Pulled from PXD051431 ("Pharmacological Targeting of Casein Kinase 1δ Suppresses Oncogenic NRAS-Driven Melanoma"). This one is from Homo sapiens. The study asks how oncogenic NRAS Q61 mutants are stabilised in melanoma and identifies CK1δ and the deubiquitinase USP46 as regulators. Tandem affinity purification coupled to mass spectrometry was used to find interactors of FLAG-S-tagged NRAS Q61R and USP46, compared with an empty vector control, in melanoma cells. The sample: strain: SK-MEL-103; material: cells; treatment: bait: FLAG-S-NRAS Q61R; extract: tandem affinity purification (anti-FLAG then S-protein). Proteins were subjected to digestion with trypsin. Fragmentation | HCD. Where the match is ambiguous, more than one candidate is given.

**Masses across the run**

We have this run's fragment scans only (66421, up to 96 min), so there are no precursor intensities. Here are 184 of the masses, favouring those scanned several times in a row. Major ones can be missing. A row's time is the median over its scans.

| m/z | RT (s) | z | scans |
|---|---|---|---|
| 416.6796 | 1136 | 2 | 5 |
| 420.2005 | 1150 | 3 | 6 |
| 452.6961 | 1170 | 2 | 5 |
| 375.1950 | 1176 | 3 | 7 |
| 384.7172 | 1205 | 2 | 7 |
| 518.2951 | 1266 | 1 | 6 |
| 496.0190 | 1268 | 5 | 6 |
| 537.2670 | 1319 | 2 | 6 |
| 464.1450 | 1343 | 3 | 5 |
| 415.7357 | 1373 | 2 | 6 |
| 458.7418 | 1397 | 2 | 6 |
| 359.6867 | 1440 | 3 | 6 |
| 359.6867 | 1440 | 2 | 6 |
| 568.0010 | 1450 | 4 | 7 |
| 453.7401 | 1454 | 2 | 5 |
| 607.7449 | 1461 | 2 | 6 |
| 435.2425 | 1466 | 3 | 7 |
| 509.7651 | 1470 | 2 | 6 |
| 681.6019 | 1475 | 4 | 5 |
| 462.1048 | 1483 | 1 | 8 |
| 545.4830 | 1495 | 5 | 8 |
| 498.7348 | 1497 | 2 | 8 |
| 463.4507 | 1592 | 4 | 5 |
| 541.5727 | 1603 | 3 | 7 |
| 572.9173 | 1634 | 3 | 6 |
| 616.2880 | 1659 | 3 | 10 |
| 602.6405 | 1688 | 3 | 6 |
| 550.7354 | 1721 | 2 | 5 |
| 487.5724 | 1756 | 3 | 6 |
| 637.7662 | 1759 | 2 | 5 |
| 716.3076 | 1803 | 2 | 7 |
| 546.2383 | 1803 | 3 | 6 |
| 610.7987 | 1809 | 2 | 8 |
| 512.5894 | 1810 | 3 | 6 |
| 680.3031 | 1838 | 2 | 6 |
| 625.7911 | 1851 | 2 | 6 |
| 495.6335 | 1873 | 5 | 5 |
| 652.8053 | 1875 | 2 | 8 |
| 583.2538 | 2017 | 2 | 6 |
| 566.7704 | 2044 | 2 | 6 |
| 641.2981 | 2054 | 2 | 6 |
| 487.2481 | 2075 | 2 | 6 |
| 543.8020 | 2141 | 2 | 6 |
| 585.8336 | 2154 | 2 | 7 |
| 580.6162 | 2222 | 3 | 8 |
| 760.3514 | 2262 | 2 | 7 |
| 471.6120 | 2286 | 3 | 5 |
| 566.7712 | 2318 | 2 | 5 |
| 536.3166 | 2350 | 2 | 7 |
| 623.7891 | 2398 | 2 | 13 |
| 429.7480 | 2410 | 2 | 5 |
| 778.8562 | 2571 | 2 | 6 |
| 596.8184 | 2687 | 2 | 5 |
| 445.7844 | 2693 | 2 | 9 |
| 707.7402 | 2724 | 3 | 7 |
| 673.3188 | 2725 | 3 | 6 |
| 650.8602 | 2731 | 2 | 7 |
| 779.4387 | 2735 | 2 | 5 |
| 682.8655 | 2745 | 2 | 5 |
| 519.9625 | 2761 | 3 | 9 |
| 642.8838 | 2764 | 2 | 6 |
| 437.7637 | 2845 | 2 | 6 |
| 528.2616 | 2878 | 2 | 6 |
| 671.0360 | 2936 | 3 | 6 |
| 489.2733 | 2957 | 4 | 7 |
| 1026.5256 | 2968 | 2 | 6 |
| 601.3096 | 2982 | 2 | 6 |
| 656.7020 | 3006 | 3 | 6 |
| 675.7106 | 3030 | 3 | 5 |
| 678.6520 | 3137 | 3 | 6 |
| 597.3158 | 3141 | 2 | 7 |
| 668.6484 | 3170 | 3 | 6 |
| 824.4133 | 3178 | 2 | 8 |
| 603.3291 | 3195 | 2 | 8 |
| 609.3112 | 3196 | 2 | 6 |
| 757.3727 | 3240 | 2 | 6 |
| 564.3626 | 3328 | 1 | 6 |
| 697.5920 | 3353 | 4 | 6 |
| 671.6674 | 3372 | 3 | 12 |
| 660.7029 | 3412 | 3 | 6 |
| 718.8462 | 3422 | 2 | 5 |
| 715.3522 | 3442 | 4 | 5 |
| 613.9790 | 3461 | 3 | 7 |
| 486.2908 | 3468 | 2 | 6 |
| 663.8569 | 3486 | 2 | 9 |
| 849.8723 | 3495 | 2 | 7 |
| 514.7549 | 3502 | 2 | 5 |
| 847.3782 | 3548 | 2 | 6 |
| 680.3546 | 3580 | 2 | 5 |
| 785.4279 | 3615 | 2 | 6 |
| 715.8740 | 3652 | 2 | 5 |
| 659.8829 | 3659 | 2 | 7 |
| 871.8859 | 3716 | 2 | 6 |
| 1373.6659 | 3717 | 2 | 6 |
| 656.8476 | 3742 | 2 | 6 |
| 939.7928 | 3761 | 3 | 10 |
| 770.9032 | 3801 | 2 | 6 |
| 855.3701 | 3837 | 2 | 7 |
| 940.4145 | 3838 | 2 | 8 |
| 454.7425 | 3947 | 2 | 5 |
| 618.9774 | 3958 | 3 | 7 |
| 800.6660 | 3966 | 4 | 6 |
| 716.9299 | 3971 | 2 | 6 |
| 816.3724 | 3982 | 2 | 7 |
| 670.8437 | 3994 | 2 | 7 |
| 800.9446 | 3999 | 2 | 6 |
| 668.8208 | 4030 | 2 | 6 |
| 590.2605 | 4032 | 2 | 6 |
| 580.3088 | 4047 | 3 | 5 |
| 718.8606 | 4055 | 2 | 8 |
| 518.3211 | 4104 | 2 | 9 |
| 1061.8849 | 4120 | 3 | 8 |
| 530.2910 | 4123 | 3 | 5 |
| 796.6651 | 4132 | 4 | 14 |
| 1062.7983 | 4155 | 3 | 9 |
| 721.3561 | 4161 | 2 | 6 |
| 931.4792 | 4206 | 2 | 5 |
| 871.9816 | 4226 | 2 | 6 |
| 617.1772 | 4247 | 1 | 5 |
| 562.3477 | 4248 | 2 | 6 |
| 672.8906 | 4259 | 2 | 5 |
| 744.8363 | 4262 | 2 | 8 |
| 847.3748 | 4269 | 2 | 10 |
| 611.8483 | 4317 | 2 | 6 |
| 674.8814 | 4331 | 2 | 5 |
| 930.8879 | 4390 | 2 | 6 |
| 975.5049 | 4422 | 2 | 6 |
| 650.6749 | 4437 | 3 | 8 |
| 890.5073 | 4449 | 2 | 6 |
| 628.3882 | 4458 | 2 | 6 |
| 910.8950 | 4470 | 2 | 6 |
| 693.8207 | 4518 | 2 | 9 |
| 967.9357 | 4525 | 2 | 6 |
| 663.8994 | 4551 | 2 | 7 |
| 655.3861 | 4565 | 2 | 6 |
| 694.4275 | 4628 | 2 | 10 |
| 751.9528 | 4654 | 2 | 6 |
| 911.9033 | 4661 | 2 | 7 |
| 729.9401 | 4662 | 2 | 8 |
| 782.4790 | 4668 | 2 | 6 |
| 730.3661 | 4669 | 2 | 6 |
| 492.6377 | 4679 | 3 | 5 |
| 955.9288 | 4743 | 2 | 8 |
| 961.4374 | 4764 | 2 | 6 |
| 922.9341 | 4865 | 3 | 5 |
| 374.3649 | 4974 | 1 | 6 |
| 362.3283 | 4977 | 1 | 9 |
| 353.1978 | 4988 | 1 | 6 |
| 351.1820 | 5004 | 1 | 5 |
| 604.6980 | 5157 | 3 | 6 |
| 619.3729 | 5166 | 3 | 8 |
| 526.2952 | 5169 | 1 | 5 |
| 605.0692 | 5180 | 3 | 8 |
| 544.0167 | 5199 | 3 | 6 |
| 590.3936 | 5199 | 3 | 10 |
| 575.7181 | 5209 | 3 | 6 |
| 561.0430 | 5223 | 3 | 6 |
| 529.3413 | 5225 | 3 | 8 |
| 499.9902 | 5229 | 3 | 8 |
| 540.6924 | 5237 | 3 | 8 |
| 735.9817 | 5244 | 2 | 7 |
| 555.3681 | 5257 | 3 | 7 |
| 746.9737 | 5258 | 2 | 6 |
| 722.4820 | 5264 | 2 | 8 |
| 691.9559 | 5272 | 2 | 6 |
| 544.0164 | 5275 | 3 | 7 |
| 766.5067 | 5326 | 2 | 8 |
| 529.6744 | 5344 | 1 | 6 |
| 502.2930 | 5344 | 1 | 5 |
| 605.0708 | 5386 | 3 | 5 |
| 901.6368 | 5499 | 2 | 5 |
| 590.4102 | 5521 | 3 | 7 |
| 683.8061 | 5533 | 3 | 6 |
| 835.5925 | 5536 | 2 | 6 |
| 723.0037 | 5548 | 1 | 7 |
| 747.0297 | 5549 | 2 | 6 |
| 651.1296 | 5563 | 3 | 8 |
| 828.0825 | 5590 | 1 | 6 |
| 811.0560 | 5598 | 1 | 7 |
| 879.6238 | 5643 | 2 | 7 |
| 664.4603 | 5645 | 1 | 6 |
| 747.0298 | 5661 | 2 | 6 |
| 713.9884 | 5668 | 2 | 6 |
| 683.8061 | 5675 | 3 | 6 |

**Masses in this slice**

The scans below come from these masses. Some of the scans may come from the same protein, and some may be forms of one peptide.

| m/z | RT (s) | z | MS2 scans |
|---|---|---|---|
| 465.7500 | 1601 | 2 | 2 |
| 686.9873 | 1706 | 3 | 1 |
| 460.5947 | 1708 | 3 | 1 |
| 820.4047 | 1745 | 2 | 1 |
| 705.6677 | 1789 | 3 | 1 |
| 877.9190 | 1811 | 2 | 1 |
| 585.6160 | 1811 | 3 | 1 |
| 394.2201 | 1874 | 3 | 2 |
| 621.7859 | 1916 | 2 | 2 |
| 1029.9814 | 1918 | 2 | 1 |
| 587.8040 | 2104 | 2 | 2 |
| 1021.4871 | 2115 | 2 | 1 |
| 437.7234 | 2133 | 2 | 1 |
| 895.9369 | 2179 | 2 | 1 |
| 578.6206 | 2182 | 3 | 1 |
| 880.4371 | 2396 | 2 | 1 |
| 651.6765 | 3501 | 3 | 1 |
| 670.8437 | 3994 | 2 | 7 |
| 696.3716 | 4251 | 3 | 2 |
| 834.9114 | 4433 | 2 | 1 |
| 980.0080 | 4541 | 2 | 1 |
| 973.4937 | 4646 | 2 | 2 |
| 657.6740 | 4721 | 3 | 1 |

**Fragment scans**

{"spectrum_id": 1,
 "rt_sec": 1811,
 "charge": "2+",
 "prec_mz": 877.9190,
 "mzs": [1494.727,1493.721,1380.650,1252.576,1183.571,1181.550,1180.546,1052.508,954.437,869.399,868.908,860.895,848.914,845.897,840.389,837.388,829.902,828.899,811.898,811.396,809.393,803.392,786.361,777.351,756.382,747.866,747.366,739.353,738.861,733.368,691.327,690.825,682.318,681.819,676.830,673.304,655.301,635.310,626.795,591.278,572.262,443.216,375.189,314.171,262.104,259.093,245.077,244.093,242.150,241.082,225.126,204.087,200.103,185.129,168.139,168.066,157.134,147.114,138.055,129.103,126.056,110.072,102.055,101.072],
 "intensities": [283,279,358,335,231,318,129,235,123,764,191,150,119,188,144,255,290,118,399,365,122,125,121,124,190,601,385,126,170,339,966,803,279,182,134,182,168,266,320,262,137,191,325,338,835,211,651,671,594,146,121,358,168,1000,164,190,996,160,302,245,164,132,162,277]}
Annotation: 101.072 immonium Q, 102.055 immonium E, 110.072 immonium H, 157.134 a2, 185.129 b2, 200.103 int(AQ), 241.082 int(EE-H2O), 242.150 int(QI), 244.093 y2-H2O, 245.077 y2-NH3, 259.093 int(EE), 262.104 y2, 314.171 b3, 375.189 y3, 443.216 b4, 572.262 b5, 591.278 b10^2, 626.795 b11^2, 655.301 b6-H2O, 673.304 b6, 681.819 b12-H2O^2, 682.318 b12-NH3^2, 690.825 b12^2, 691.327 b12^2 M+1, 738.861 b13-NH3^2, 747.366 b13^2, 747.866 b13^2 M+1, 777.351 y13-NH3^2, 811.396 b14^2, 811.898 b14^2 M+1, 840.389 y7, 868.908 parent-H2O^2, 869.399 parent-NH3^2, 954.437 y8, 1052.508 b9, 1181.550 b10, 1183.571 y10, 1252.576 b11, 1380.650 b12, 1493.721 b13, 1494.727 b13 M+1
Proposed peptide: ALEEETKNHEAQIQD
Probability: 0.99
Competing matches: none
From: Myosin-10 (MYH10, P35580)

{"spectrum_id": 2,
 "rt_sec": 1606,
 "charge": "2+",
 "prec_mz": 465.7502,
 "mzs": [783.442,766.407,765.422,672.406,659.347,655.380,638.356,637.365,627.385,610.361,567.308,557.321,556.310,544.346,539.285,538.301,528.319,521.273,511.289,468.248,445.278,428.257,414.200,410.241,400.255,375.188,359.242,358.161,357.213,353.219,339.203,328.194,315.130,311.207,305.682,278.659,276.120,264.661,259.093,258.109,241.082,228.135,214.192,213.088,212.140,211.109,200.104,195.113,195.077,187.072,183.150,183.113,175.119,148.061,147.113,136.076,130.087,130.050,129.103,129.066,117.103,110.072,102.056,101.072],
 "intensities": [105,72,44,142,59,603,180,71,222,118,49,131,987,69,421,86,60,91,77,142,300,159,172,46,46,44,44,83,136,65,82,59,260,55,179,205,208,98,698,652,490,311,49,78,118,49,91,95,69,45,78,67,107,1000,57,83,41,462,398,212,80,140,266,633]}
Annotation: 101.072 immonium Q, 102.056 immonium E, 130.050 y1-H2O, 148.061 y1, 187.072 int(DA), 200.104 int(AQ), 214.192 a2, 228.135 int(QV), 258.109 y2-H2O, 259.093 y2-NH3, 276.120 y2, 278.659 b5^2, 315.130 int(DAQ), 328.194 b6^2, 339.203 b3-H2O, 357.213 b3, 358.161 y3-NH3, 375.188 y3, 410.241 b4-H2O, 414.200 int(DAQV), 528.319 a5, 538.301 b5-H2O, 539.285 b5-NH3, 556.310 b5, 627.385 a6, 637.365 b6-H2O, 638.356 b6-NH3, 655.380 b6, 765.422 b7-H2O, 766.407 b7-NH3, 783.442 b7
Proposed peptide: KLDAQVQE
Probability: 0.99
Competing matches: none
From: Myosin-10 (MYH10, P35580)

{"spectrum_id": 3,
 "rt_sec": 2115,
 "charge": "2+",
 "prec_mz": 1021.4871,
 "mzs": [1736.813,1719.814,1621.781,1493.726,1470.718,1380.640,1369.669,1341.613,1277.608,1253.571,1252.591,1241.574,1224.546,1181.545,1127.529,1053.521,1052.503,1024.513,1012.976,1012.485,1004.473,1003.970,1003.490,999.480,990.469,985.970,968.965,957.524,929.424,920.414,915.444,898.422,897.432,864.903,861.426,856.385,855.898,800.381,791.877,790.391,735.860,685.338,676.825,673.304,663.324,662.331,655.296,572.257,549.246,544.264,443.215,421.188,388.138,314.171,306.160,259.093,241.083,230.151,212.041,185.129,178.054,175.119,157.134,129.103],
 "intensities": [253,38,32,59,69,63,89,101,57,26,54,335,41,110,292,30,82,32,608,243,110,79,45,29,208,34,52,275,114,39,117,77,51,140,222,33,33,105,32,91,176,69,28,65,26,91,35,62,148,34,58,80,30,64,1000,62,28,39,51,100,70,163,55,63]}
Compared with scan 1, the neutral mass is about 287.14 Da heavier. Recurring here: scan 1's b4, b5, b6, b9, b10, b11, b12 and b13. Moved by the same mass: that scan's y2 to 549.246 (y4 here), y3 to 662.331 (y5 here), y7 to 1127.529 (y9 here), y8 to 1241.574 (y10 here), y10 to 1470.718 (y12 here).
Annotation: 157.134 a2, 175.119 y1, 185.129 b2, 230.151 int(TK), 241.083 int(EE-H2O), 259.093 int(EE), 306.160 y2, 314.171 b3, 388.138 int(EEE), 421.188 y3, 443.215 b4, 544.264 a5, 549.246 y4, 572.257 b5, 655.296 b6-H2O, 662.331 y5, 673.304 b6, 676.825 y11-NH3^2, 685.338 y11^2, 735.860 y12^2, 790.391 y6, 791.877 y13-NH3^2, 800.381 y13^2, 855.898 y14-H2O^2, 856.385 y14-NH3^2, 861.426 y7, 864.903 y14^2, 897.432 b8-H2O, 898.422 b8-NH3, 915.444 b8, 920.414 y15-H2O^2, 929.424 y15^2, 985.970 y16^2, 990.469 y8, 1012.485 parent-H2O^2, 1012.976 parent-NH3^2, 1024.513 a9, 1052.503 b9, 1127.529 y9, 1181.545 b10, 1224.546 y10-NH3, 1241.574 y10, 1252.591 b11, 1369.669 y11, 1380.640 b12, 1470.718 y12, 1493.726 b13, 1621.781 b14, 1736.813 b15
Proposed peptide: ALEEETKNHEAQIQDMR
Probability: 0.99
Competing matches: none
From: Myosin-10 (MYH10, P35580)

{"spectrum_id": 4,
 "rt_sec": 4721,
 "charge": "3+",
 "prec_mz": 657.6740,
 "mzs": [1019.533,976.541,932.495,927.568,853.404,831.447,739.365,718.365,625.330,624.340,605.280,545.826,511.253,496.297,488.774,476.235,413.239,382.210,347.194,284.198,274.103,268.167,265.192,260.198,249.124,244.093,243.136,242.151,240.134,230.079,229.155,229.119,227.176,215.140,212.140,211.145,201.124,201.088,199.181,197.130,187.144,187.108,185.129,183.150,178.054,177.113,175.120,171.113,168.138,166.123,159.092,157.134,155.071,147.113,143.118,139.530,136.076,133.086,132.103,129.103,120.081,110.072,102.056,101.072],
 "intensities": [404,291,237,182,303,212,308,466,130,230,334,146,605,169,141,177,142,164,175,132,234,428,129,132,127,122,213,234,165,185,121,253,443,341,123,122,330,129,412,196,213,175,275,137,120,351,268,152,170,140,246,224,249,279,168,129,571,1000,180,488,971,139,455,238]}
Annotation: 101.072 immonium Q, 102.056 immonium E, 129.103 y1-H2O, 147.113 y1, 268.167 b2, 347.194 y3, 382.210 b3, 476.235 y4, 511.253 b4, 605.280 y5, 624.340 b5, 718.365 y6, 739.365 b6, 831.447 y7, 853.404 b7, 932.495 y8, 1019.533 y9
Proposed peptide: (+26)-LQNELDNVSTLLEEAEK
Probability: 0.90
Competing matches: none
From: Myosin-10 (MYH10, P35580)

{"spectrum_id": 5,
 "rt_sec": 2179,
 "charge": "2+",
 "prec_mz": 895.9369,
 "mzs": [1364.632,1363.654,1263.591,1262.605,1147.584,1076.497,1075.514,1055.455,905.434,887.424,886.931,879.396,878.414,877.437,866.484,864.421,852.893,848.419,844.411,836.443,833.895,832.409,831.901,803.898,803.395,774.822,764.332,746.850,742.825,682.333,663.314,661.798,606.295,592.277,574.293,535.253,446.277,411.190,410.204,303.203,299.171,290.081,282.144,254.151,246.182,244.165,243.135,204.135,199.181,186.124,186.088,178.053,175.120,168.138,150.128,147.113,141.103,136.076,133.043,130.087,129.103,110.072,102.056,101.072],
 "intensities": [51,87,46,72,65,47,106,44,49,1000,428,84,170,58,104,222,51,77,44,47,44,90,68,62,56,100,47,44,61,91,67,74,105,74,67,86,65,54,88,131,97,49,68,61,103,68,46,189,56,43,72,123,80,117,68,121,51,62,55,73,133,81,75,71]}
Annotation: 101.072 a1, 102.056 immonium E, 129.103 y1-H2O, 130.087 y1-NH3, 133.043 immonium C(cam), 147.113 y1, 186.088 b2, 243.135 int(LE), 246.182 y2, 282.144 b3-NH3, 290.081 int(C(cam)E), 299.171 b3, 410.204 b4-H2O, 411.190 b4-NH3, 535.253 y4, 574.293 y9^2, 606.295 y5, 682.333 y11^2, 746.850 y12^2, 803.395 y13^2, 803.898 y13^2 M+1, 831.901 y14^2, 832.409 y14^2 M+1, 848.419 y7, 886.931 parent-H2O^2, 887.424 parent-NH3^2, 1055.455 b9-NH3, 1147.584 y9, 1262.605 y10, 1363.654 y11
Proposed peptide: QGLETDNK(cam)ELAC(cam)EVK
Probability: 0.50
Competing matches: QGLETDNKE(cam)LAC(cam)EVK [0.15]; QGLETDNKELAC(cam)E(cam)VK [0.10]; anything else [0.25]
From: Myosin-10 (MYH10, P35580), if the peptide is right

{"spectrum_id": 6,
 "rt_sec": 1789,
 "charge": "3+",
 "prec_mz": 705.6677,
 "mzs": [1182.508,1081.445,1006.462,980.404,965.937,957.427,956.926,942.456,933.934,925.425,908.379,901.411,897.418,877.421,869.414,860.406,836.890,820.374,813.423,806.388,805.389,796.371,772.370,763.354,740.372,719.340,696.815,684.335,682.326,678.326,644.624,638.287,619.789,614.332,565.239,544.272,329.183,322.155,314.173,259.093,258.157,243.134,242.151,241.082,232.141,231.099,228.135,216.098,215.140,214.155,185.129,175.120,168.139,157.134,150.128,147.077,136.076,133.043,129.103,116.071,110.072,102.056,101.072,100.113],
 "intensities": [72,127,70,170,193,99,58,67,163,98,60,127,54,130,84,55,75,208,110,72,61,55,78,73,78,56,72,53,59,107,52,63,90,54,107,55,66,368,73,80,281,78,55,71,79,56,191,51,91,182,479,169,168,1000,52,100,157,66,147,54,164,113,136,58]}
Annotation: 101.072 immonium Q, 102.056 immonium E, 110.072 immonium H, 157.134 a2, 175.120 y1, 185.129 b2, 214.155 int(QI-CO), 215.140 int(LE-CO), 231.099 int(ET), 241.082 int(EE-H2O), 242.151 int(QI), 243.134 int(LE), 258.157 y2-CH4SO, 259.093 int(EE), 314.173 b3, 322.155 y2, 565.239 y4, 619.789 b10^2, 678.326 y5, 684.335 parent-CH4SO^3, 719.340 b12^2, 740.372 y12-CH4SO^2, 772.370 y12^2, 806.388 y6, 813.423 y7-CH4SO, 836.890 y13^2, 860.406 y7-NH3, 869.414 y14-CH4SO^2, 877.421 y7, 897.418 b15^2, 901.411 y14^2, 933.934 y15-CH4SO^2, 956.926 y15-H2O^2, 957.427 y15-NH3^2, 965.937 y15^2, 1006.462 y8
Proposed peptide: ALEEETKNH(cam)EAQIQDM(ox)R
Probability: 0.35
Competing matches: ALEEETK(cam)NHEAQIQDM(ox)R [0.35]; anything else [0.30]
From: Myosin-10 (MYH10, P35580), if the peptide is right

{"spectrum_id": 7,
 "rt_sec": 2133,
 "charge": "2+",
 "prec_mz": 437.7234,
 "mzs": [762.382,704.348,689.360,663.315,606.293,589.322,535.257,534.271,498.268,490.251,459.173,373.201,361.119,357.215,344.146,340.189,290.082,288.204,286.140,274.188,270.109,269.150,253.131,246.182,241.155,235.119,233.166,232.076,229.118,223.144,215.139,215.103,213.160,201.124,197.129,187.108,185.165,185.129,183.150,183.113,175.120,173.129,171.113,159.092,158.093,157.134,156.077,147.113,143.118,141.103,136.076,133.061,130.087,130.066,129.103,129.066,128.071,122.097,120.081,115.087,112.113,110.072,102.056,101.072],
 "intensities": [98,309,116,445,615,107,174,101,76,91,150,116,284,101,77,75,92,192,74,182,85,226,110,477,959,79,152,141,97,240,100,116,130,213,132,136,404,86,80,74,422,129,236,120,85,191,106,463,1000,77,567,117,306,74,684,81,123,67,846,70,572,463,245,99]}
Annotation: 102.056 immonium E, 128.071 a1, 129.103 y1-H2O, 130.087 y1-NH3, 147.113 y1, 241.155 a2, 246.182 y2, 269.150 b2, 340.189 b3, 357.215 y3-H2O, 361.119 int(AC(cam)E), 535.257 y4, 606.293 y5
Proposed peptide: (+26)-ELAC(cam)EVK
Probability: 0.85
Competing matches: anything else [0.15]
From: Myosin-10 (MYH10, P35580)

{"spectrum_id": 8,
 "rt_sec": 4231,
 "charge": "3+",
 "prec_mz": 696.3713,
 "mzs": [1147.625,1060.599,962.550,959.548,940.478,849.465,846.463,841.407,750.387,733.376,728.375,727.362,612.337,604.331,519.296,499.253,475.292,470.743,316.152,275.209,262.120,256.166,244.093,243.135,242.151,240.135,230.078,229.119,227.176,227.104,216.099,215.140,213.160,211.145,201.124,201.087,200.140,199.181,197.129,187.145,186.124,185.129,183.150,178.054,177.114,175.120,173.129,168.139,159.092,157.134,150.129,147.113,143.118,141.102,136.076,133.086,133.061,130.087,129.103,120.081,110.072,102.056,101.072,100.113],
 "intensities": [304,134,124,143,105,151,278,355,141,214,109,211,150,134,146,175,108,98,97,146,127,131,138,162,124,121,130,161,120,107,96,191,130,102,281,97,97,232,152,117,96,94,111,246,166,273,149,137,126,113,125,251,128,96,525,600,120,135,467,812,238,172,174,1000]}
Annotation: 101.072 immonium Q, 102.056 immonium E, 129.103 y1-H2O, 130.087 y1-NH3, 147.113 y1, 242.151 b2, 275.209 y2, 475.292 y4, 499.253 b4, 604.331 y5, 612.337 b5, 727.362 b6, 733.376 y6, 841.407 b7, 846.463 y7, 940.478 b8, 959.548 y8, 1060.599 y9, 1147.625 y10
Proposed peptide: LQNE(me)LDNVSTLLEEAEKK
Probability: 0.80
Competing matches: anything else [0.20]
From: Myosin-10 (MYH10, P35580), if the peptide is right

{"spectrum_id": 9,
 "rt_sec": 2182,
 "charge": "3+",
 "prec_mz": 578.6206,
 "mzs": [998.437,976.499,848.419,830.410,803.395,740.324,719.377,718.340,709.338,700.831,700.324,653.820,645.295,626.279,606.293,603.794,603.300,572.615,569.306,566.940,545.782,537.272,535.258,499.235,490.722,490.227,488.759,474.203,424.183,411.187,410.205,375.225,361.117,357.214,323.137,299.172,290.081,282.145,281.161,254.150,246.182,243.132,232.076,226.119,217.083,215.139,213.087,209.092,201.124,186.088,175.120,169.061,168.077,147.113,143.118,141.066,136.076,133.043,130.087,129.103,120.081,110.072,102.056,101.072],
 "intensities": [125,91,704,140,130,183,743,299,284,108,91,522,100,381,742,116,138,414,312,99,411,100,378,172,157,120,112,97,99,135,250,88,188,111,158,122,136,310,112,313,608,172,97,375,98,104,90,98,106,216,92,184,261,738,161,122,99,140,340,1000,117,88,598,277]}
Compared with scan 7, the neutral mass is about 859.41 Da heavier. Recurring here: scan 7's y1, y2, y4 and y5.
Annotation: 101.072 a1, 102.056 immonium E, 129.103 y1-H2O, 130.087 y1-NH3, 133.043 immonium C(cam), 147.113 y1, 168.077 b2-H2O, 169.061 b2-NH3, 186.088 b2, 217.083 int(TD), 232.076 int(AC(cam)), 246.182 y2, 281.161 b3-H2O, 282.145 b3-NH3, 290.081 int(C(cam)E), 299.172 b3, 357.214 y3-H2O, 361.117 int(AC(cam)E), 375.225 y3, 410.205 b4-H2O, 411.187 b4-NH3, 474.203 int(ELAC(cam)), 488.759 y8^2, 499.235 b9-H2O^2, 535.258 y4, 537.272 y9-NH3^2, 545.782 y9^2, 572.615 parent-H2O^3, 603.300 y10^2, 606.293 y5, 626.279 b6-H2O, 653.820 y11^2, 709.338 y12-H2O^2, 718.340 y12^2, 719.377 y6, 740.324 b7-H2O, 803.395 y14^2, 830.410 y7-H2O, 848.419 y7, 998.437 b9-NH3
Proposed peptide: QGLETDNKELAC(cam)EVK
Probability: 0.99
Competing matches: none
From: Myosin-10 (MYH10, P35580)

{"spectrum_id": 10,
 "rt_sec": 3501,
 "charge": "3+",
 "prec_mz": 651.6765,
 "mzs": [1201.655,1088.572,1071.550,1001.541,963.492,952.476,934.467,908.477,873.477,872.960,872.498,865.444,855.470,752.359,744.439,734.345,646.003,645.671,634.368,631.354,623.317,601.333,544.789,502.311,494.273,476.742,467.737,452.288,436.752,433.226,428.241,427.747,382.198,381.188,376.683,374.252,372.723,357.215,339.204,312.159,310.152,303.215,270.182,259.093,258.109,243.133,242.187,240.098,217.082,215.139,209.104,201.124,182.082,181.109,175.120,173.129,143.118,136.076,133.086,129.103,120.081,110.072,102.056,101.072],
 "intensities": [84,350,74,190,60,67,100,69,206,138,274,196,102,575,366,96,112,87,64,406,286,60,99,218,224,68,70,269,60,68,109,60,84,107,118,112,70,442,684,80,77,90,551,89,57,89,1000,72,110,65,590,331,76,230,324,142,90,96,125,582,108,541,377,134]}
Annotation: 101.072 immonium Q, 102.056 immonium E, 110.072 immonium H, 173.129 int(LS-CO), 175.120 y1, 181.109 a2, 201.124 int(LS), 209.104 b2, 215.139 int(LE-CO), 217.082 int(SE), 240.098 int(EQ-H2O), 243.133 int(LE), 258.109 int(EQ), 259.093 int(EE), 303.215 y2, 310.152 b3, 312.159 b6^2, 357.215 int(ATAL), 372.723 y6^2, 374.252 y3, 376.683 b7^2, 381.188 b4, 427.747 y7-H2O^2, 428.241 y7-NH3^2, 433.226 b8^2, 436.752 y7^2, 467.737 b9-H2O^2, 476.742 b9^2, 494.273 b5, 502.311 y4, 544.789 y9^2, 601.333 y10^2, 623.317 b6, 631.354 y5, 645.671 parent-H2O^3, 646.003 parent-NH3^3, 734.345 b7-H2O, 744.439 y6, 752.359 b7, 855.470 y7-NH3, 865.444 b8, 872.498 y7, 872.960 y15^2, 908.477 y16^2, 934.467 b9-H2O, 952.476 b9, 1001.541 y8, 1071.550 y9-NH3, 1088.572 y9, 1201.655 y10
Proposed peptide: HATALEELSEQLEQAKR
Probability: 0.99
Competing matches: none
From: Myosin-10 (MYH10, P35580)

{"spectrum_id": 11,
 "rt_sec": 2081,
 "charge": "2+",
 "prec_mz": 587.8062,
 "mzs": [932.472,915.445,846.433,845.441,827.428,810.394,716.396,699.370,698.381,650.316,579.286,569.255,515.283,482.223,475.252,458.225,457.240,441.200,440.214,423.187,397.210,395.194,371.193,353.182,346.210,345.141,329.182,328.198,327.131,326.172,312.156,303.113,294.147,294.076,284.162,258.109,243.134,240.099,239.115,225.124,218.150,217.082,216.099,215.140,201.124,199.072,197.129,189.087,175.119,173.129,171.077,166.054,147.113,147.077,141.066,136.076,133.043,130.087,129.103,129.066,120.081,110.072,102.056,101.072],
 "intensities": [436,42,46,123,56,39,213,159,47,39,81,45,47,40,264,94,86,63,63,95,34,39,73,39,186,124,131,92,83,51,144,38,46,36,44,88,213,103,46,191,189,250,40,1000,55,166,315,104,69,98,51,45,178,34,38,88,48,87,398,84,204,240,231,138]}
Annotation: 101.072 immonium Q, 102.056 a1, 129.103 y1-H2O, 130.087 y1-NH3, 147.113 y1, 189.087 int(SE-CO), 199.072 int(SE-H2O), 201.124 y2-NH3, 215.140 a2, 217.082 int(SE), 218.150 y2, 225.124 b2-H2O, 240.099 int(EQ-H2O), 243.134 b2, 258.109 int(EQ), 312.156 b3-H2O, 327.131 int(SEQ-H2O), 328.198 y3-H2O, 329.182 y3-NH3, 345.141 int(SEQ), 346.210 y3, 353.182 int(EQL-H2O), 371.193 int(EQL), 441.200 b4-H2O, 457.240 y4-H2O, 458.225 y4-NH3, 475.252 y4, 569.255 b5-H2O, 579.286 parent-NH3^2, 698.381 y6-H2O, 699.370 y6-NH3, 716.396 y6, 827.428 y7-H2O, 845.441 y7, 915.445 y8-NH3, 932.472 y8
Proposed peptide: ELSEQLEQAK
Probability: 0.99
Competing matches: none
From: Myosin-10 (MYH10, P35580)

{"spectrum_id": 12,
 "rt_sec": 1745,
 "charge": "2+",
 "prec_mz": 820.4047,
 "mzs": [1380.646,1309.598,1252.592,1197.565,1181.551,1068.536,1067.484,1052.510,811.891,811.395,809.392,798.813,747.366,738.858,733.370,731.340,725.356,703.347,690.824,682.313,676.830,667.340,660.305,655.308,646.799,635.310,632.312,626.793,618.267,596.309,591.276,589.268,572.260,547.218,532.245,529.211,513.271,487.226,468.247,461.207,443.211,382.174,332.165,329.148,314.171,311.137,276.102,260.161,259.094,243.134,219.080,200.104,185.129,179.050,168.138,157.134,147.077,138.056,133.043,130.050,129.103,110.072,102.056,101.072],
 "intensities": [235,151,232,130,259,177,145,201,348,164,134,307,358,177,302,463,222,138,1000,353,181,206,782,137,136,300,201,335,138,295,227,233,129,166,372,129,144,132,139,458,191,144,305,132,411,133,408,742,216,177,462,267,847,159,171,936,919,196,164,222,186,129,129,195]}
Against scan 1, the neutral mass is about 115.03 Da lighter. Recurring here: scan 1's b9, b10, b10^2, b11, b11^2, b12, b12^2 and b13^2. Moved by the same mass: scan 1's y2 to 147.077 (y1 here), y3 to 260.161 (y2 here), y7 to 725.356 (y6 here), y10 to 1068.536 (y9 here).
Annotation: 101.072 immonium Q, 102.056 immonium E, 110.072 immonium H, 130.050 y1-NH3, 147.077 y1, 157.134 a2, 185.129 b2, 200.104 int(AQ), 243.134 y2-NH3, 259.094 int(EE), 260.161 y2, 311.137 int(EAQ-H2O), 314.171 b3, 329.148 int(EAQ), 443.211 b4, 572.260 b5, 591.276 b10^2, 626.793 b11^2, 655.308 y11-NH3^2, 682.313 b12-NH3^2, 690.824 b12^2, 725.356 y6, 738.858 b13-NH3^2, 747.366 b13^2, 811.395 parent-H2O^2, 811.891 parent-NH3^2, 1052.510 b9, 1068.536 y9, 1181.551 b10, 1197.565 y10, 1252.592 b11, 1309.598 y11-NH3, 1380.646 b12
Proposed peptide: ALEEETKNHEAQIQ
Probability: 0.99
Competing matches: none
From: Myosin-10 (MYH10, P35580)

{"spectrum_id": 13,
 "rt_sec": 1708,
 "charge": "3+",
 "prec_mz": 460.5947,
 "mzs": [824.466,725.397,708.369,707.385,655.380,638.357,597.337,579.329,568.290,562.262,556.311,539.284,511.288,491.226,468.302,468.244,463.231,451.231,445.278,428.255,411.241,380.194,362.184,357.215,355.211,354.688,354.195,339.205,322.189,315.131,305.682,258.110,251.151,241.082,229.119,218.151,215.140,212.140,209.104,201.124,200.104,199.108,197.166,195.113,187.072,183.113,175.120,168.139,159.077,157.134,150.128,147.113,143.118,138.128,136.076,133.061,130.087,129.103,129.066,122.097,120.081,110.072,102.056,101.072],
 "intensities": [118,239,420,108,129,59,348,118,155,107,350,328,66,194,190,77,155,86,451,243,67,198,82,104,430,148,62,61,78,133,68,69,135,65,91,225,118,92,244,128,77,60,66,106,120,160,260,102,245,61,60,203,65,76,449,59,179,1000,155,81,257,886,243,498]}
Relative to scan 2, the neutral mass is about 449.28 Da heavier. Shared peaks include scan 2's b3, b5 and b6. Moved by the same mass: scan 2's y1 to 597.337 (y5 here), y2 to 725.397 (y6 here), y3 to 824.466 (y7 here).
Annotation: 101.072 immonium Q, 102.056 immonium E, 110.072 immonium H, 129.103 y1-H2O, 130.087 y1-NH3, 147.113 y1, 159.077 int(DA-CO), 187.072 int(DA), 200.104 int(AQ), 201.124 y2-NH3, 209.104 int(HA), 218.151 y2, 229.119 int(LD), 251.151 int(LH), 258.110 int(QE), 315.131 int(DAQ), 322.189 int(LHA), 339.205 b3-H2O, 354.195 y6-H2O^2, 354.688 y6-NH3^2, 355.211 y3, 357.215 b3, 362.184 int(ELH-H2O), 380.194 int(ELH), 428.255 b4, 451.231 int(ELHA), 539.284 b5-NH3, 556.311 b5, 579.329 y5-H2O, 597.337 y5, 638.357 b6-NH3, 655.380 b6, 707.385 y6-H2O, 708.369 y6-NH3, 725.397 y6, 824.466 y7
Proposed peptide: KLDAQVQELHAK
Probability: 0.99
Competing matches: none
From: Myosin-10 (MYH10, P35580)

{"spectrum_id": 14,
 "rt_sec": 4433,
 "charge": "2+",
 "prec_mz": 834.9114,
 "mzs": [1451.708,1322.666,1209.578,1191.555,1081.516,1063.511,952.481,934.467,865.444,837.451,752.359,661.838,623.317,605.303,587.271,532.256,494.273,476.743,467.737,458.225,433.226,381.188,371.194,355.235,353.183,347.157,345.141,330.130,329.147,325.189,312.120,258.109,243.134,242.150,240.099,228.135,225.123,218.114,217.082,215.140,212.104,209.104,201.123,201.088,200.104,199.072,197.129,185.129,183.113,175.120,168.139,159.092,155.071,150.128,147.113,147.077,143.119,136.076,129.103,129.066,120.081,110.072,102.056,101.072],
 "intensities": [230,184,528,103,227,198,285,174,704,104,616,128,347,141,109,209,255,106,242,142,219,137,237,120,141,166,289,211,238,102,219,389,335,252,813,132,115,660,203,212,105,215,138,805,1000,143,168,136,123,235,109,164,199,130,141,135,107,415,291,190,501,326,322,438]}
Compared with scan 10, this peptide measures about 284.20 Da lighter. The peaks in common include that scan's b4, b5, b6, b7, b8, b8^2, b9 and b9^2. Shifted by that mass: scan 10's y4 to 218.114 (y2 here), y5 to 347.157 (y3 here).
Annotation: 101.072 immonium Q, 102.056 immonium E, 110.072 immonium H, 183.113 int(LS-H2O), 185.129 int(AL), 199.072 int(SE-H2O), 200.104 y2-H2O, 201.088 y2-NH3, 201.123 int(LS), 209.104 b2, 215.140 int(LE-CO), 217.082 int(SE), 218.114 y2, 225.123 int(LE-H2O), 240.099 int(EQ-H2O), 242.150 int(QL), 243.134 int(LE), 258.109 int(EQ), 329.147 y3-H2O, 330.130 y3-NH3, 345.141 int(SEQ), 347.157 y3, 353.183 int(EQL-H2O), 371.194 int(EQL), 381.188 b4, 433.226 b8^2, 458.225 int(LSEQ), 467.737 b9-H2O^2, 476.743 b9^2, 494.273 b5, 532.256 b10-H2O^2, 623.317 b6, 661.838 b12^2, 752.359 b7, 837.451 a8, 865.444 b8, 934.467 b9-H2O, 952.481 b9, 1063.511 b10-H2O, 1081.516 b10, 1209.578 b11, 1322.666 b12, 1451.708 b13
Proposed peptide: HATALEELSEQLEQA
Probability: 0.99
Competing matches: none
From: Myosin-10 (MYH10, P35580)

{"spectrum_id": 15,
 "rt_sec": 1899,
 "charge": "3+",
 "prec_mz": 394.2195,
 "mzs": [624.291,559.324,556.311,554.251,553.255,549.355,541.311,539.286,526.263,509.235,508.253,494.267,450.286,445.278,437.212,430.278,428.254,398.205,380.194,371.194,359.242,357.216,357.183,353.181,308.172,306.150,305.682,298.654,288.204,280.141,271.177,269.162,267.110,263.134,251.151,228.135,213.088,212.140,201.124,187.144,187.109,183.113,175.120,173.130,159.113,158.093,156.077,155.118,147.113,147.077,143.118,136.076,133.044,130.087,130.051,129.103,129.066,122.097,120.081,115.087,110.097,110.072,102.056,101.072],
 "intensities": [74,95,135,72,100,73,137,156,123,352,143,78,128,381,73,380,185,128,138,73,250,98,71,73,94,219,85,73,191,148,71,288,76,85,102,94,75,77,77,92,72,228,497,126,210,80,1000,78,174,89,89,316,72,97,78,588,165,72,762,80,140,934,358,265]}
Against scan 13, the neutral mass is about 199.13 Da lighter. Shared peaks include scan 13's b3, b4 and b5. Moved by the same mass: that scan's y5 to 398.205 (y3 here), y6 to 526.263 (y4 here).
Annotation: 101.072 immonium Q, 102.056 immonium E, 110.072 immonium H, 156.077 y1, 251.151 y2-H2O, 269.162 y2, 353.181 int(QEL-H2O), 357.216 b3, 371.194 int(QEL), 380.194 y3-H2O, 398.205 y3, 428.254 b4, 508.253 y4-H2O, 509.235 y4-NH3, 526.263 y4, 539.286 b5-NH3, 556.311 b5
Proposed peptide: KLDAQVQELH
Probability: 0.99
Competing matches: none
From: Myosin-10 (MYH10, P35580)

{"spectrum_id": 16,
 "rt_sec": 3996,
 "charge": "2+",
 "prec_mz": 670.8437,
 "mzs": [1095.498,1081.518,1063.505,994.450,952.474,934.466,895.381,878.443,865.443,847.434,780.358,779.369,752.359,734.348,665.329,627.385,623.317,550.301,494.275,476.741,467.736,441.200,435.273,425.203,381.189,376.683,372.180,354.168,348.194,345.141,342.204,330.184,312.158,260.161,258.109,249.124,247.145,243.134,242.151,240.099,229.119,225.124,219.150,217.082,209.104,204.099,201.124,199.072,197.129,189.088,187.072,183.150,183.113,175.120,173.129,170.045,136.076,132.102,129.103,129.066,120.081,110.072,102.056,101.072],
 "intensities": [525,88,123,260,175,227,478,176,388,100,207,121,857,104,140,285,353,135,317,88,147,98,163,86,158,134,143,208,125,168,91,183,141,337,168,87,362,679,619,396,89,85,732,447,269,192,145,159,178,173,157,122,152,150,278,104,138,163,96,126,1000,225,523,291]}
Compared with scan 14, the neutral mass is about 328.14 Da lighter. The peaks in common include scan 14's b4, b5, b6, b7, b8, b9, b9^2 and b10.
Annotation: 101.072 immonium Q, 102.056 immonium E, 110.072 immonium H, 132.102 y1, 209.104 b2, 242.151 y2-H2O, 243.134 y2-NH3, 260.161 y2, 312.158 b6^2, 345.141 int(SEQ), 372.180 y3-NH3, 376.683 b7^2, 381.189 b4, 467.736 b9-H2O^2, 476.741 b9^2, 494.275 b5, 623.317 b6, 734.348 b7-H2O, 752.359 b7, 847.434 b8-H2O, 865.443 b8, 934.466 b9-H2O, 952.474 b9, 1063.505 b10-H2O, 1081.518 b10
Proposed peptide: HATALEELSEQL
Probability: 0.99
Competing matches: none
From: Myosin-10 (MYH10, P35580)

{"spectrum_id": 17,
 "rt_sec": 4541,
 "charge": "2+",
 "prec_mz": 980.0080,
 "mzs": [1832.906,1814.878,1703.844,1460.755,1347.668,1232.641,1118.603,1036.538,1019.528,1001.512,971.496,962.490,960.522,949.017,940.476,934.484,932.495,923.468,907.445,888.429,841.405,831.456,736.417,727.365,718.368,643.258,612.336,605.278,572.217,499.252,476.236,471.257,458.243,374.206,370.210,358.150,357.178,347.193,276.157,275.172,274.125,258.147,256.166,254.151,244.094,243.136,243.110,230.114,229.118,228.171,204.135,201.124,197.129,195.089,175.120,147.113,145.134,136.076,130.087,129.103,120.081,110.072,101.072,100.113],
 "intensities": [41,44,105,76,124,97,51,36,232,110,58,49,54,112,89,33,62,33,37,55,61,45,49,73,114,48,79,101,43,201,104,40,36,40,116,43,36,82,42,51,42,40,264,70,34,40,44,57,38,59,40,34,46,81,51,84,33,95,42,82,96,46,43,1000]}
Annotation: -
Proposed peptide: none found

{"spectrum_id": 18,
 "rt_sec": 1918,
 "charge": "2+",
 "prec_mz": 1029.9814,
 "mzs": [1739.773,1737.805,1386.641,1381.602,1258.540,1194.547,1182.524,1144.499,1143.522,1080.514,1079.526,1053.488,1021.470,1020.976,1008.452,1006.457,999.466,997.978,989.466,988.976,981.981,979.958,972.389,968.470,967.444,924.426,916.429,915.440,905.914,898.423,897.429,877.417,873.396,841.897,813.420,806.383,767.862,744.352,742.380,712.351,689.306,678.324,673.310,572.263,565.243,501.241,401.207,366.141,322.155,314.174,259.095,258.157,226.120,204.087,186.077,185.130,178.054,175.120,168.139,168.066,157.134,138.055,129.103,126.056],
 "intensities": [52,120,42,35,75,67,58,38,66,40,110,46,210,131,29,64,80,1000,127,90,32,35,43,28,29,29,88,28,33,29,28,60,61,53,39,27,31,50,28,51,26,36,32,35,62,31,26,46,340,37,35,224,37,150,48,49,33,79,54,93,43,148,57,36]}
Against scan 3, the neutral mass is about 16.99 Da heavier. The peaks in common include that scan's b2, b3, b5, b6 and y1. Shifted by that mass, divided by the ion's charge: scan 3's y10 to 1258.540, y11 to 1386.641, y12^2 to 744.352, y14^2 to 873.396.
Annotation: 157.134 a2, 175.120 y1, 185.130 b2, 258.157 y2-CH4SO, 314.174 b3, 322.155 y2, 501.241 y4-CH4SO, 565.243 y4, 572.263 b5, 673.310 b6, 678.324 y5, 712.351 y12-CH4SO^2, 744.352 y12^2, 806.383 y6, 813.420 y7-CH4SO, 873.396 y14^2, 877.417 y7, 898.423 b8-H2O, 916.429 b8, 997.978 parent-CH4SO^2, 1006.457 y8, 1020.976 parent-H2O^2, 1021.470 parent-NH3^2, 1053.488 b9, 1079.526 y9-CH4SO, 1143.522 y9, 1182.524 b10, 1194.547 y10-CH4SO, 1258.540 y10, 1381.602 b12, 1386.641 y11, 1737.805 b15
Proposed peptide: ALEEETKN(deam)HEAQIQDM(ox)R
Probability: 0.98
Competing matches: none
From: Myosin-10 (MYH10, P35580)

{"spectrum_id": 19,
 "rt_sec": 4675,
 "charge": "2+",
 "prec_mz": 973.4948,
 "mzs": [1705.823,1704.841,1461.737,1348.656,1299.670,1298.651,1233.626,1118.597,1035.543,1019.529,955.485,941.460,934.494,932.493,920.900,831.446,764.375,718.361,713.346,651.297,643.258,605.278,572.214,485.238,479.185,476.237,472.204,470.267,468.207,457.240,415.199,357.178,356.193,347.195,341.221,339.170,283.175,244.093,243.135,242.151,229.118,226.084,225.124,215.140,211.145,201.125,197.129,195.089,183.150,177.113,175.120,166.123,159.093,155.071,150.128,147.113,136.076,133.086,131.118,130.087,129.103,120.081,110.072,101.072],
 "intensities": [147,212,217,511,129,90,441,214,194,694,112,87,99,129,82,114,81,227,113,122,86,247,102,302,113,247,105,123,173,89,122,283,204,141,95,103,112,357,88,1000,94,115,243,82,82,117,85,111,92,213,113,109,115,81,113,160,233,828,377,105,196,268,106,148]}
Relative to scan 4, this peptide measures about 25.03 Da lighter. The peaks in common include that scan's y1, y3, y4, y5, y6, y7, y8 and y9.
Annotation: 101.072 immonium Q, 129.103 y1-H2O, 130.087 y1-NH3, 147.113 y1, 197.129 int(TL-H2O), 201.125 int(LD-CO), 215.140 int(TL), 225.124 b2-NH3, 226.084 int(NE-H2O), 229.118 int(LD), 242.151 b2, 243.135 int(EL), 244.093 int(NE), 339.170 b3-NH3, 347.195 y3, 356.193 b3, 357.178 int(NEL), 457.240 a4, 468.207 b4-NH3, 472.204 int(NELD), 476.237 y4, 485.238 b4, 605.278 y5, 713.346 b6, 718.361 y6, 831.446 y7, 932.493 y8, 1019.529 y9, 1118.597 y10, 1233.626 y11, 1348.656 y12, 1461.737 y13, 1704.841 y15
Proposed peptide: LQNELDN(deam)VSTLLEEAEK
Probability: 0.99
Competing matches: none
From: Myosin-10 (MYH10, P35580)

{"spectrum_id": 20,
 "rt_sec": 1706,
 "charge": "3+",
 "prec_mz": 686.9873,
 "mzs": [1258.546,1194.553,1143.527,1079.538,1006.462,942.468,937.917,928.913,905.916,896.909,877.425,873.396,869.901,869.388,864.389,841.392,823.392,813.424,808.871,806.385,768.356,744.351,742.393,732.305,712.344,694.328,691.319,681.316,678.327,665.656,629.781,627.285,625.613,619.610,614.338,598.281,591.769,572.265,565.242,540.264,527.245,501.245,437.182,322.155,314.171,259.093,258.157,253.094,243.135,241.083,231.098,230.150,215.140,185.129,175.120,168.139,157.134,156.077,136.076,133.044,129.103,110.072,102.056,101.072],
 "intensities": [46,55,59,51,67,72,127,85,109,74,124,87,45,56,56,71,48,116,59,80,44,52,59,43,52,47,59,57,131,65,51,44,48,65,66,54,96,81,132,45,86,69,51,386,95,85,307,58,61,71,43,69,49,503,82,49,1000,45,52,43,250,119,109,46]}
Same neutral mass as scan 18, in a different charge state, but 4 min earlier. Shared peaks include scan 18's y5, y6, y7, y8, y9, y10, y12^2 and y14^2.
Annotation: 101.072 immonium Q, 102.056 immonium E, 110.072 immonium H, 157.134 a2, 175.120 y1, 185.129 b2, 215.140 int(LE-CO), 230.150 int(TK), 231.098 int(ET), 241.083 int(EE-H2O), 243.135 int(LE), 253.094 int(N(deam)H), 258.157 y2-CH4SO, 259.093 int(EE), 314.171 b3, 322.155 y2, 437.182 y3, 501.245 y4-CH4SO, 527.245 b9^2, 565.242 y4, 572.265 b5, 591.769 b10^2, 625.613 y15^3, 627.285 b11^2, 629.781 y10^2, 665.656 parent-CH4SO^3, 678.327 y5, 681.316 parent-NH3^3, 691.319 b12^2, 744.351 y12^2, 806.385 y6, 808.871 y13^2, 813.424 y7-CH4SO, 841.392 y14-CH4SO^2, 864.389 y14-H2O^2, 873.396 y14^2, 877.425 y7, 905.916 y15-CH4SO^2, 928.913 y15-H2O^2, 937.917 y15^2, 942.468 y8-CH4SO, 1006.462 y8, 1143.527 y9, 1194.553 y10-CH4SO, 1258.546 y10
Proposed peptide: ALEEETKN(deam)HEAQIQDM(ox)R
Probability: 0.99
Competing matches: none
From: Myosin-10 (MYH10, P35580)

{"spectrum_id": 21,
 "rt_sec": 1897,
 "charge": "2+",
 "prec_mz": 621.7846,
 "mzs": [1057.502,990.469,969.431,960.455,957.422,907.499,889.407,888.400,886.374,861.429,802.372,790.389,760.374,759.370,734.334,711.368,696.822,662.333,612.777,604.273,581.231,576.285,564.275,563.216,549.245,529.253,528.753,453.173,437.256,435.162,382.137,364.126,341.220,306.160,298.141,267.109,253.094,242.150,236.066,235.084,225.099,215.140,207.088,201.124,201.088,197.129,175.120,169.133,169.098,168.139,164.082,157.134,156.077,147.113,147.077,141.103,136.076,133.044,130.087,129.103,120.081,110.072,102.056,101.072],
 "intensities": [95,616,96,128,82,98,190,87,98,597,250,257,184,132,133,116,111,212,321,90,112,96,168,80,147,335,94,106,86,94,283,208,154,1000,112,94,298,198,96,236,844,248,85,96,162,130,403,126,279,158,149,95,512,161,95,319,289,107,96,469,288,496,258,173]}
Relative to scan 3, this peptide measures about 799.41 Da lighter. Recurring here: scan 3's y1, y2, y4, y5, y6, y7 and y8. Shifted by that mass: that scan's b9 to 253.094 (b2 here), b10 to 382.137 (b3 here), b12 to 581.231 (b5 here).
Annotation: 101.072 immonium Q, 102.056 immonium E, 110.072 immonium H, 175.120 y1, 201.088 int(EA), 225.099 a2, 235.084 b2-H2O, 236.066 b2-NH3, 242.150 int(QI), 253.094 b2, 267.109 int(HE), 306.160 y2, 364.126 b3-H2O, 382.137 b3, 435.162 b4-H2O, 453.173 b4, 549.245 y4, 563.216 b5-H2O, 564.275 y9^2, 581.231 b5, 612.777 parent-H2O^2, 662.333 y5, 790.389 y6, 861.429 y7, 990.469 y8
Proposed peptide: N(deam)HEAQIQDMR
Probability: 0.99
Competing matches: none
From: Myosin-10 (MYH10, P35580)

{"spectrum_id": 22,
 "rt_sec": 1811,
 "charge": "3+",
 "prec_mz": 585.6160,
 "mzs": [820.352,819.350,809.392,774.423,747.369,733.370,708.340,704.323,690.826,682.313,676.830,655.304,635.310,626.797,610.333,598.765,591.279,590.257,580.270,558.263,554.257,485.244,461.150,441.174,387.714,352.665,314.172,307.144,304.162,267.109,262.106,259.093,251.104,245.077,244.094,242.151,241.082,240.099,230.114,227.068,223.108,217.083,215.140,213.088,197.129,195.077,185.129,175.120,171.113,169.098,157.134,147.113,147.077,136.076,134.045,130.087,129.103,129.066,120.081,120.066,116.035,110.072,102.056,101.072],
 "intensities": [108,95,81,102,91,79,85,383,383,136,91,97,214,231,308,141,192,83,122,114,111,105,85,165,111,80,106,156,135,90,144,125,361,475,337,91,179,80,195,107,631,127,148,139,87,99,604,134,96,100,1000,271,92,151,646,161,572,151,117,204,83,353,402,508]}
The same neutral mass as scan 1, in a different charge state and at about the same time. Recurring here: that scan's b2, b3, b10^2, b11^2, b12^2, b13^2 and y2.
Annotation: 101.072 immonium Q, 102.056 immonium E, 110.072 immonium H, 116.035 y1-H2O, 134.045 y1, 157.134 a2, 185.129 b2, 244.094 y2-H2O, 245.077 y2-NH3, 262.106 y2, 314.172 b3, 591.279 b10^2, 626.797 b11^2, 682.313 b12-NH3^2, 690.826 b12^2, 747.369 b13^2
Proposed peptide: ALEEETKNHEAQIQD
Probability: 0.99
Competing matches: none
From: Myosin-10 (MYH10, P35580)

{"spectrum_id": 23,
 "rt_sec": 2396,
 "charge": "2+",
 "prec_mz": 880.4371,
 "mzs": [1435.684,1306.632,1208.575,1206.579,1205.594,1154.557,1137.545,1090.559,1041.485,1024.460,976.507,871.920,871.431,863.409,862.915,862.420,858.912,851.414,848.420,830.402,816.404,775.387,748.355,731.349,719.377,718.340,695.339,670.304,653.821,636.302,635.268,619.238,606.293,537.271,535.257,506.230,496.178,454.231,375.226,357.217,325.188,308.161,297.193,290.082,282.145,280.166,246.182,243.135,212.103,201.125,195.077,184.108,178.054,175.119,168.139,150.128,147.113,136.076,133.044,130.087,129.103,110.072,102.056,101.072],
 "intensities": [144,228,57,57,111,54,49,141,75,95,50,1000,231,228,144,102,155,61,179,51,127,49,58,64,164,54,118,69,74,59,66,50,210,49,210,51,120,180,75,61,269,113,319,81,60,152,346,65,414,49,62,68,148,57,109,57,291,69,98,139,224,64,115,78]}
Against scan 9, the neutral mass is about 26.02 Da heavier. The peaks in common include that scan's y2, y3, y4, y5, y6, y7, y11^2 and y12^2. Moved by the same mass: scan 9's b2 to 212.103, b3 to 325.188.
Annotation: 101.072 immonium Q, 102.056 immonium E, 129.103 y1-H2O, 130.087 y1-NH3, 133.044 immonium C(cam), 147.113 y1, 184.108 a2, 195.077 b2-NH3, 212.103 b2, 243.135 int(LE), 246.182 y2, 290.082 int(C(cam)E), 297.193 a3, 308.161 b3-NH3, 325.188 b3, 357.217 y3-H2O, 375.226 y3, 454.231 b4, 535.257 y4, 537.271 b5-H2O, 606.293 y5, 653.821 y11^2, 670.304 b6, 718.340 y12^2, 719.377 y6, 830.402 y7-H2O, 848.420 y7, 871.431 parent-H2O^2, 871.920 parent-NH3^2, 976.507 y8, 1024.460 b9-NH3, 1041.485 b9, 1090.559 y9, 1137.545 b10-NH3, 1205.594 y10, 1208.575 b11-NH3, 1306.632 y11, 1435.684 y12
Proposed peptide: (+26)-QGLETDNKELAC(cam)EVK
Probability: 0.65
Competing matches: anything else [0.35]
From: Myosin-10 (MYH10, P35580), if the peptide is right

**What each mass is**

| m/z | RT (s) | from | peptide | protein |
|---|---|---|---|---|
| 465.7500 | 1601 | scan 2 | KLDAQVQE | MYH10 |
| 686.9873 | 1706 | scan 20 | ALEEETKN(deam)HEAQIQDM(ox)R | MYH10 |
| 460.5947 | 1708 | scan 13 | KLDAQVQELHAK | MYH10 |
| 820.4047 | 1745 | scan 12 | ALEEETKNHEAQIQ | MYH10 |
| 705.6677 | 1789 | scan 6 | ALEEETKNH(cam)EAQIQDM(ox)R (only a guess) | MYH10, if the peptide is right |
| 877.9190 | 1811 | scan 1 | ALEEETKNHEAQIQD | MYH10 |
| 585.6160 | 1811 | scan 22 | ALEEETKNHEAQIQD | MYH10 |
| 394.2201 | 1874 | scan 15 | KLDAQVQELH | MYH10 |
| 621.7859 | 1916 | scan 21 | N(deam)HEAQIQDMR | MYH10 |
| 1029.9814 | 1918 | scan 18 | ALEEETKN(deam)HEAQIQDM(ox)R | MYH10 |
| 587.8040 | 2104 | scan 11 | ELSEQLEQAK | MYH10 |
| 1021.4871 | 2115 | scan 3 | ALEEETKNHEAQIQDMR | MYH10 |
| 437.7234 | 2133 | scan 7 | (+26)-ELAC(cam)EVK | MYH10 |
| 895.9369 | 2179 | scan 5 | QGLETDNK(cam)ELAC(cam)EVK (only a guess) | MYH10, if the peptide is right |
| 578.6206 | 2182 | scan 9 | QGLETDNKELAC(cam)EVK | MYH10 |
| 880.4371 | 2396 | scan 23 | (+26)-QGLETDNKELAC(cam)EVK (uncertain) | MYH10, if the peptide is right |
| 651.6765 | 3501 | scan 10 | HATALEELSEQLEQAKR | MYH10 |
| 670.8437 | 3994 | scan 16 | HATALEELSEQL | MYH10 |
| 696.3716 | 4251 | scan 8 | LQNE(me)LDNVSTLLEEAEKK (uncertain) | MYH10, if the peptide is right |
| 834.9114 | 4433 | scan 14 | HATALEELSEQLEQA | MYH10 |
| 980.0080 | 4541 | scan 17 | unknown | - |
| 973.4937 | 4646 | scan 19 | LQNELDN(deam)VSTLLEEAEK | MYH10 |
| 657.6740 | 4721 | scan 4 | (+26)-LQNELDNVSTLLEEAEK | MYH10 |

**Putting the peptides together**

- Scans 1, 2, 3, 4, 7, 9, 10, 11, 12, 13, 14, 15, 16, 18, 19, 20, 21 and 22: 14 peptides of Myosin-10 (MYH10, P35580). These scans cover residues 1182-1198, 1201-1217, 1227-1241, 1256-1267 and 1285-1301 of its 1976 residues. Scans 5, 6, 8 and 23 may belong here too.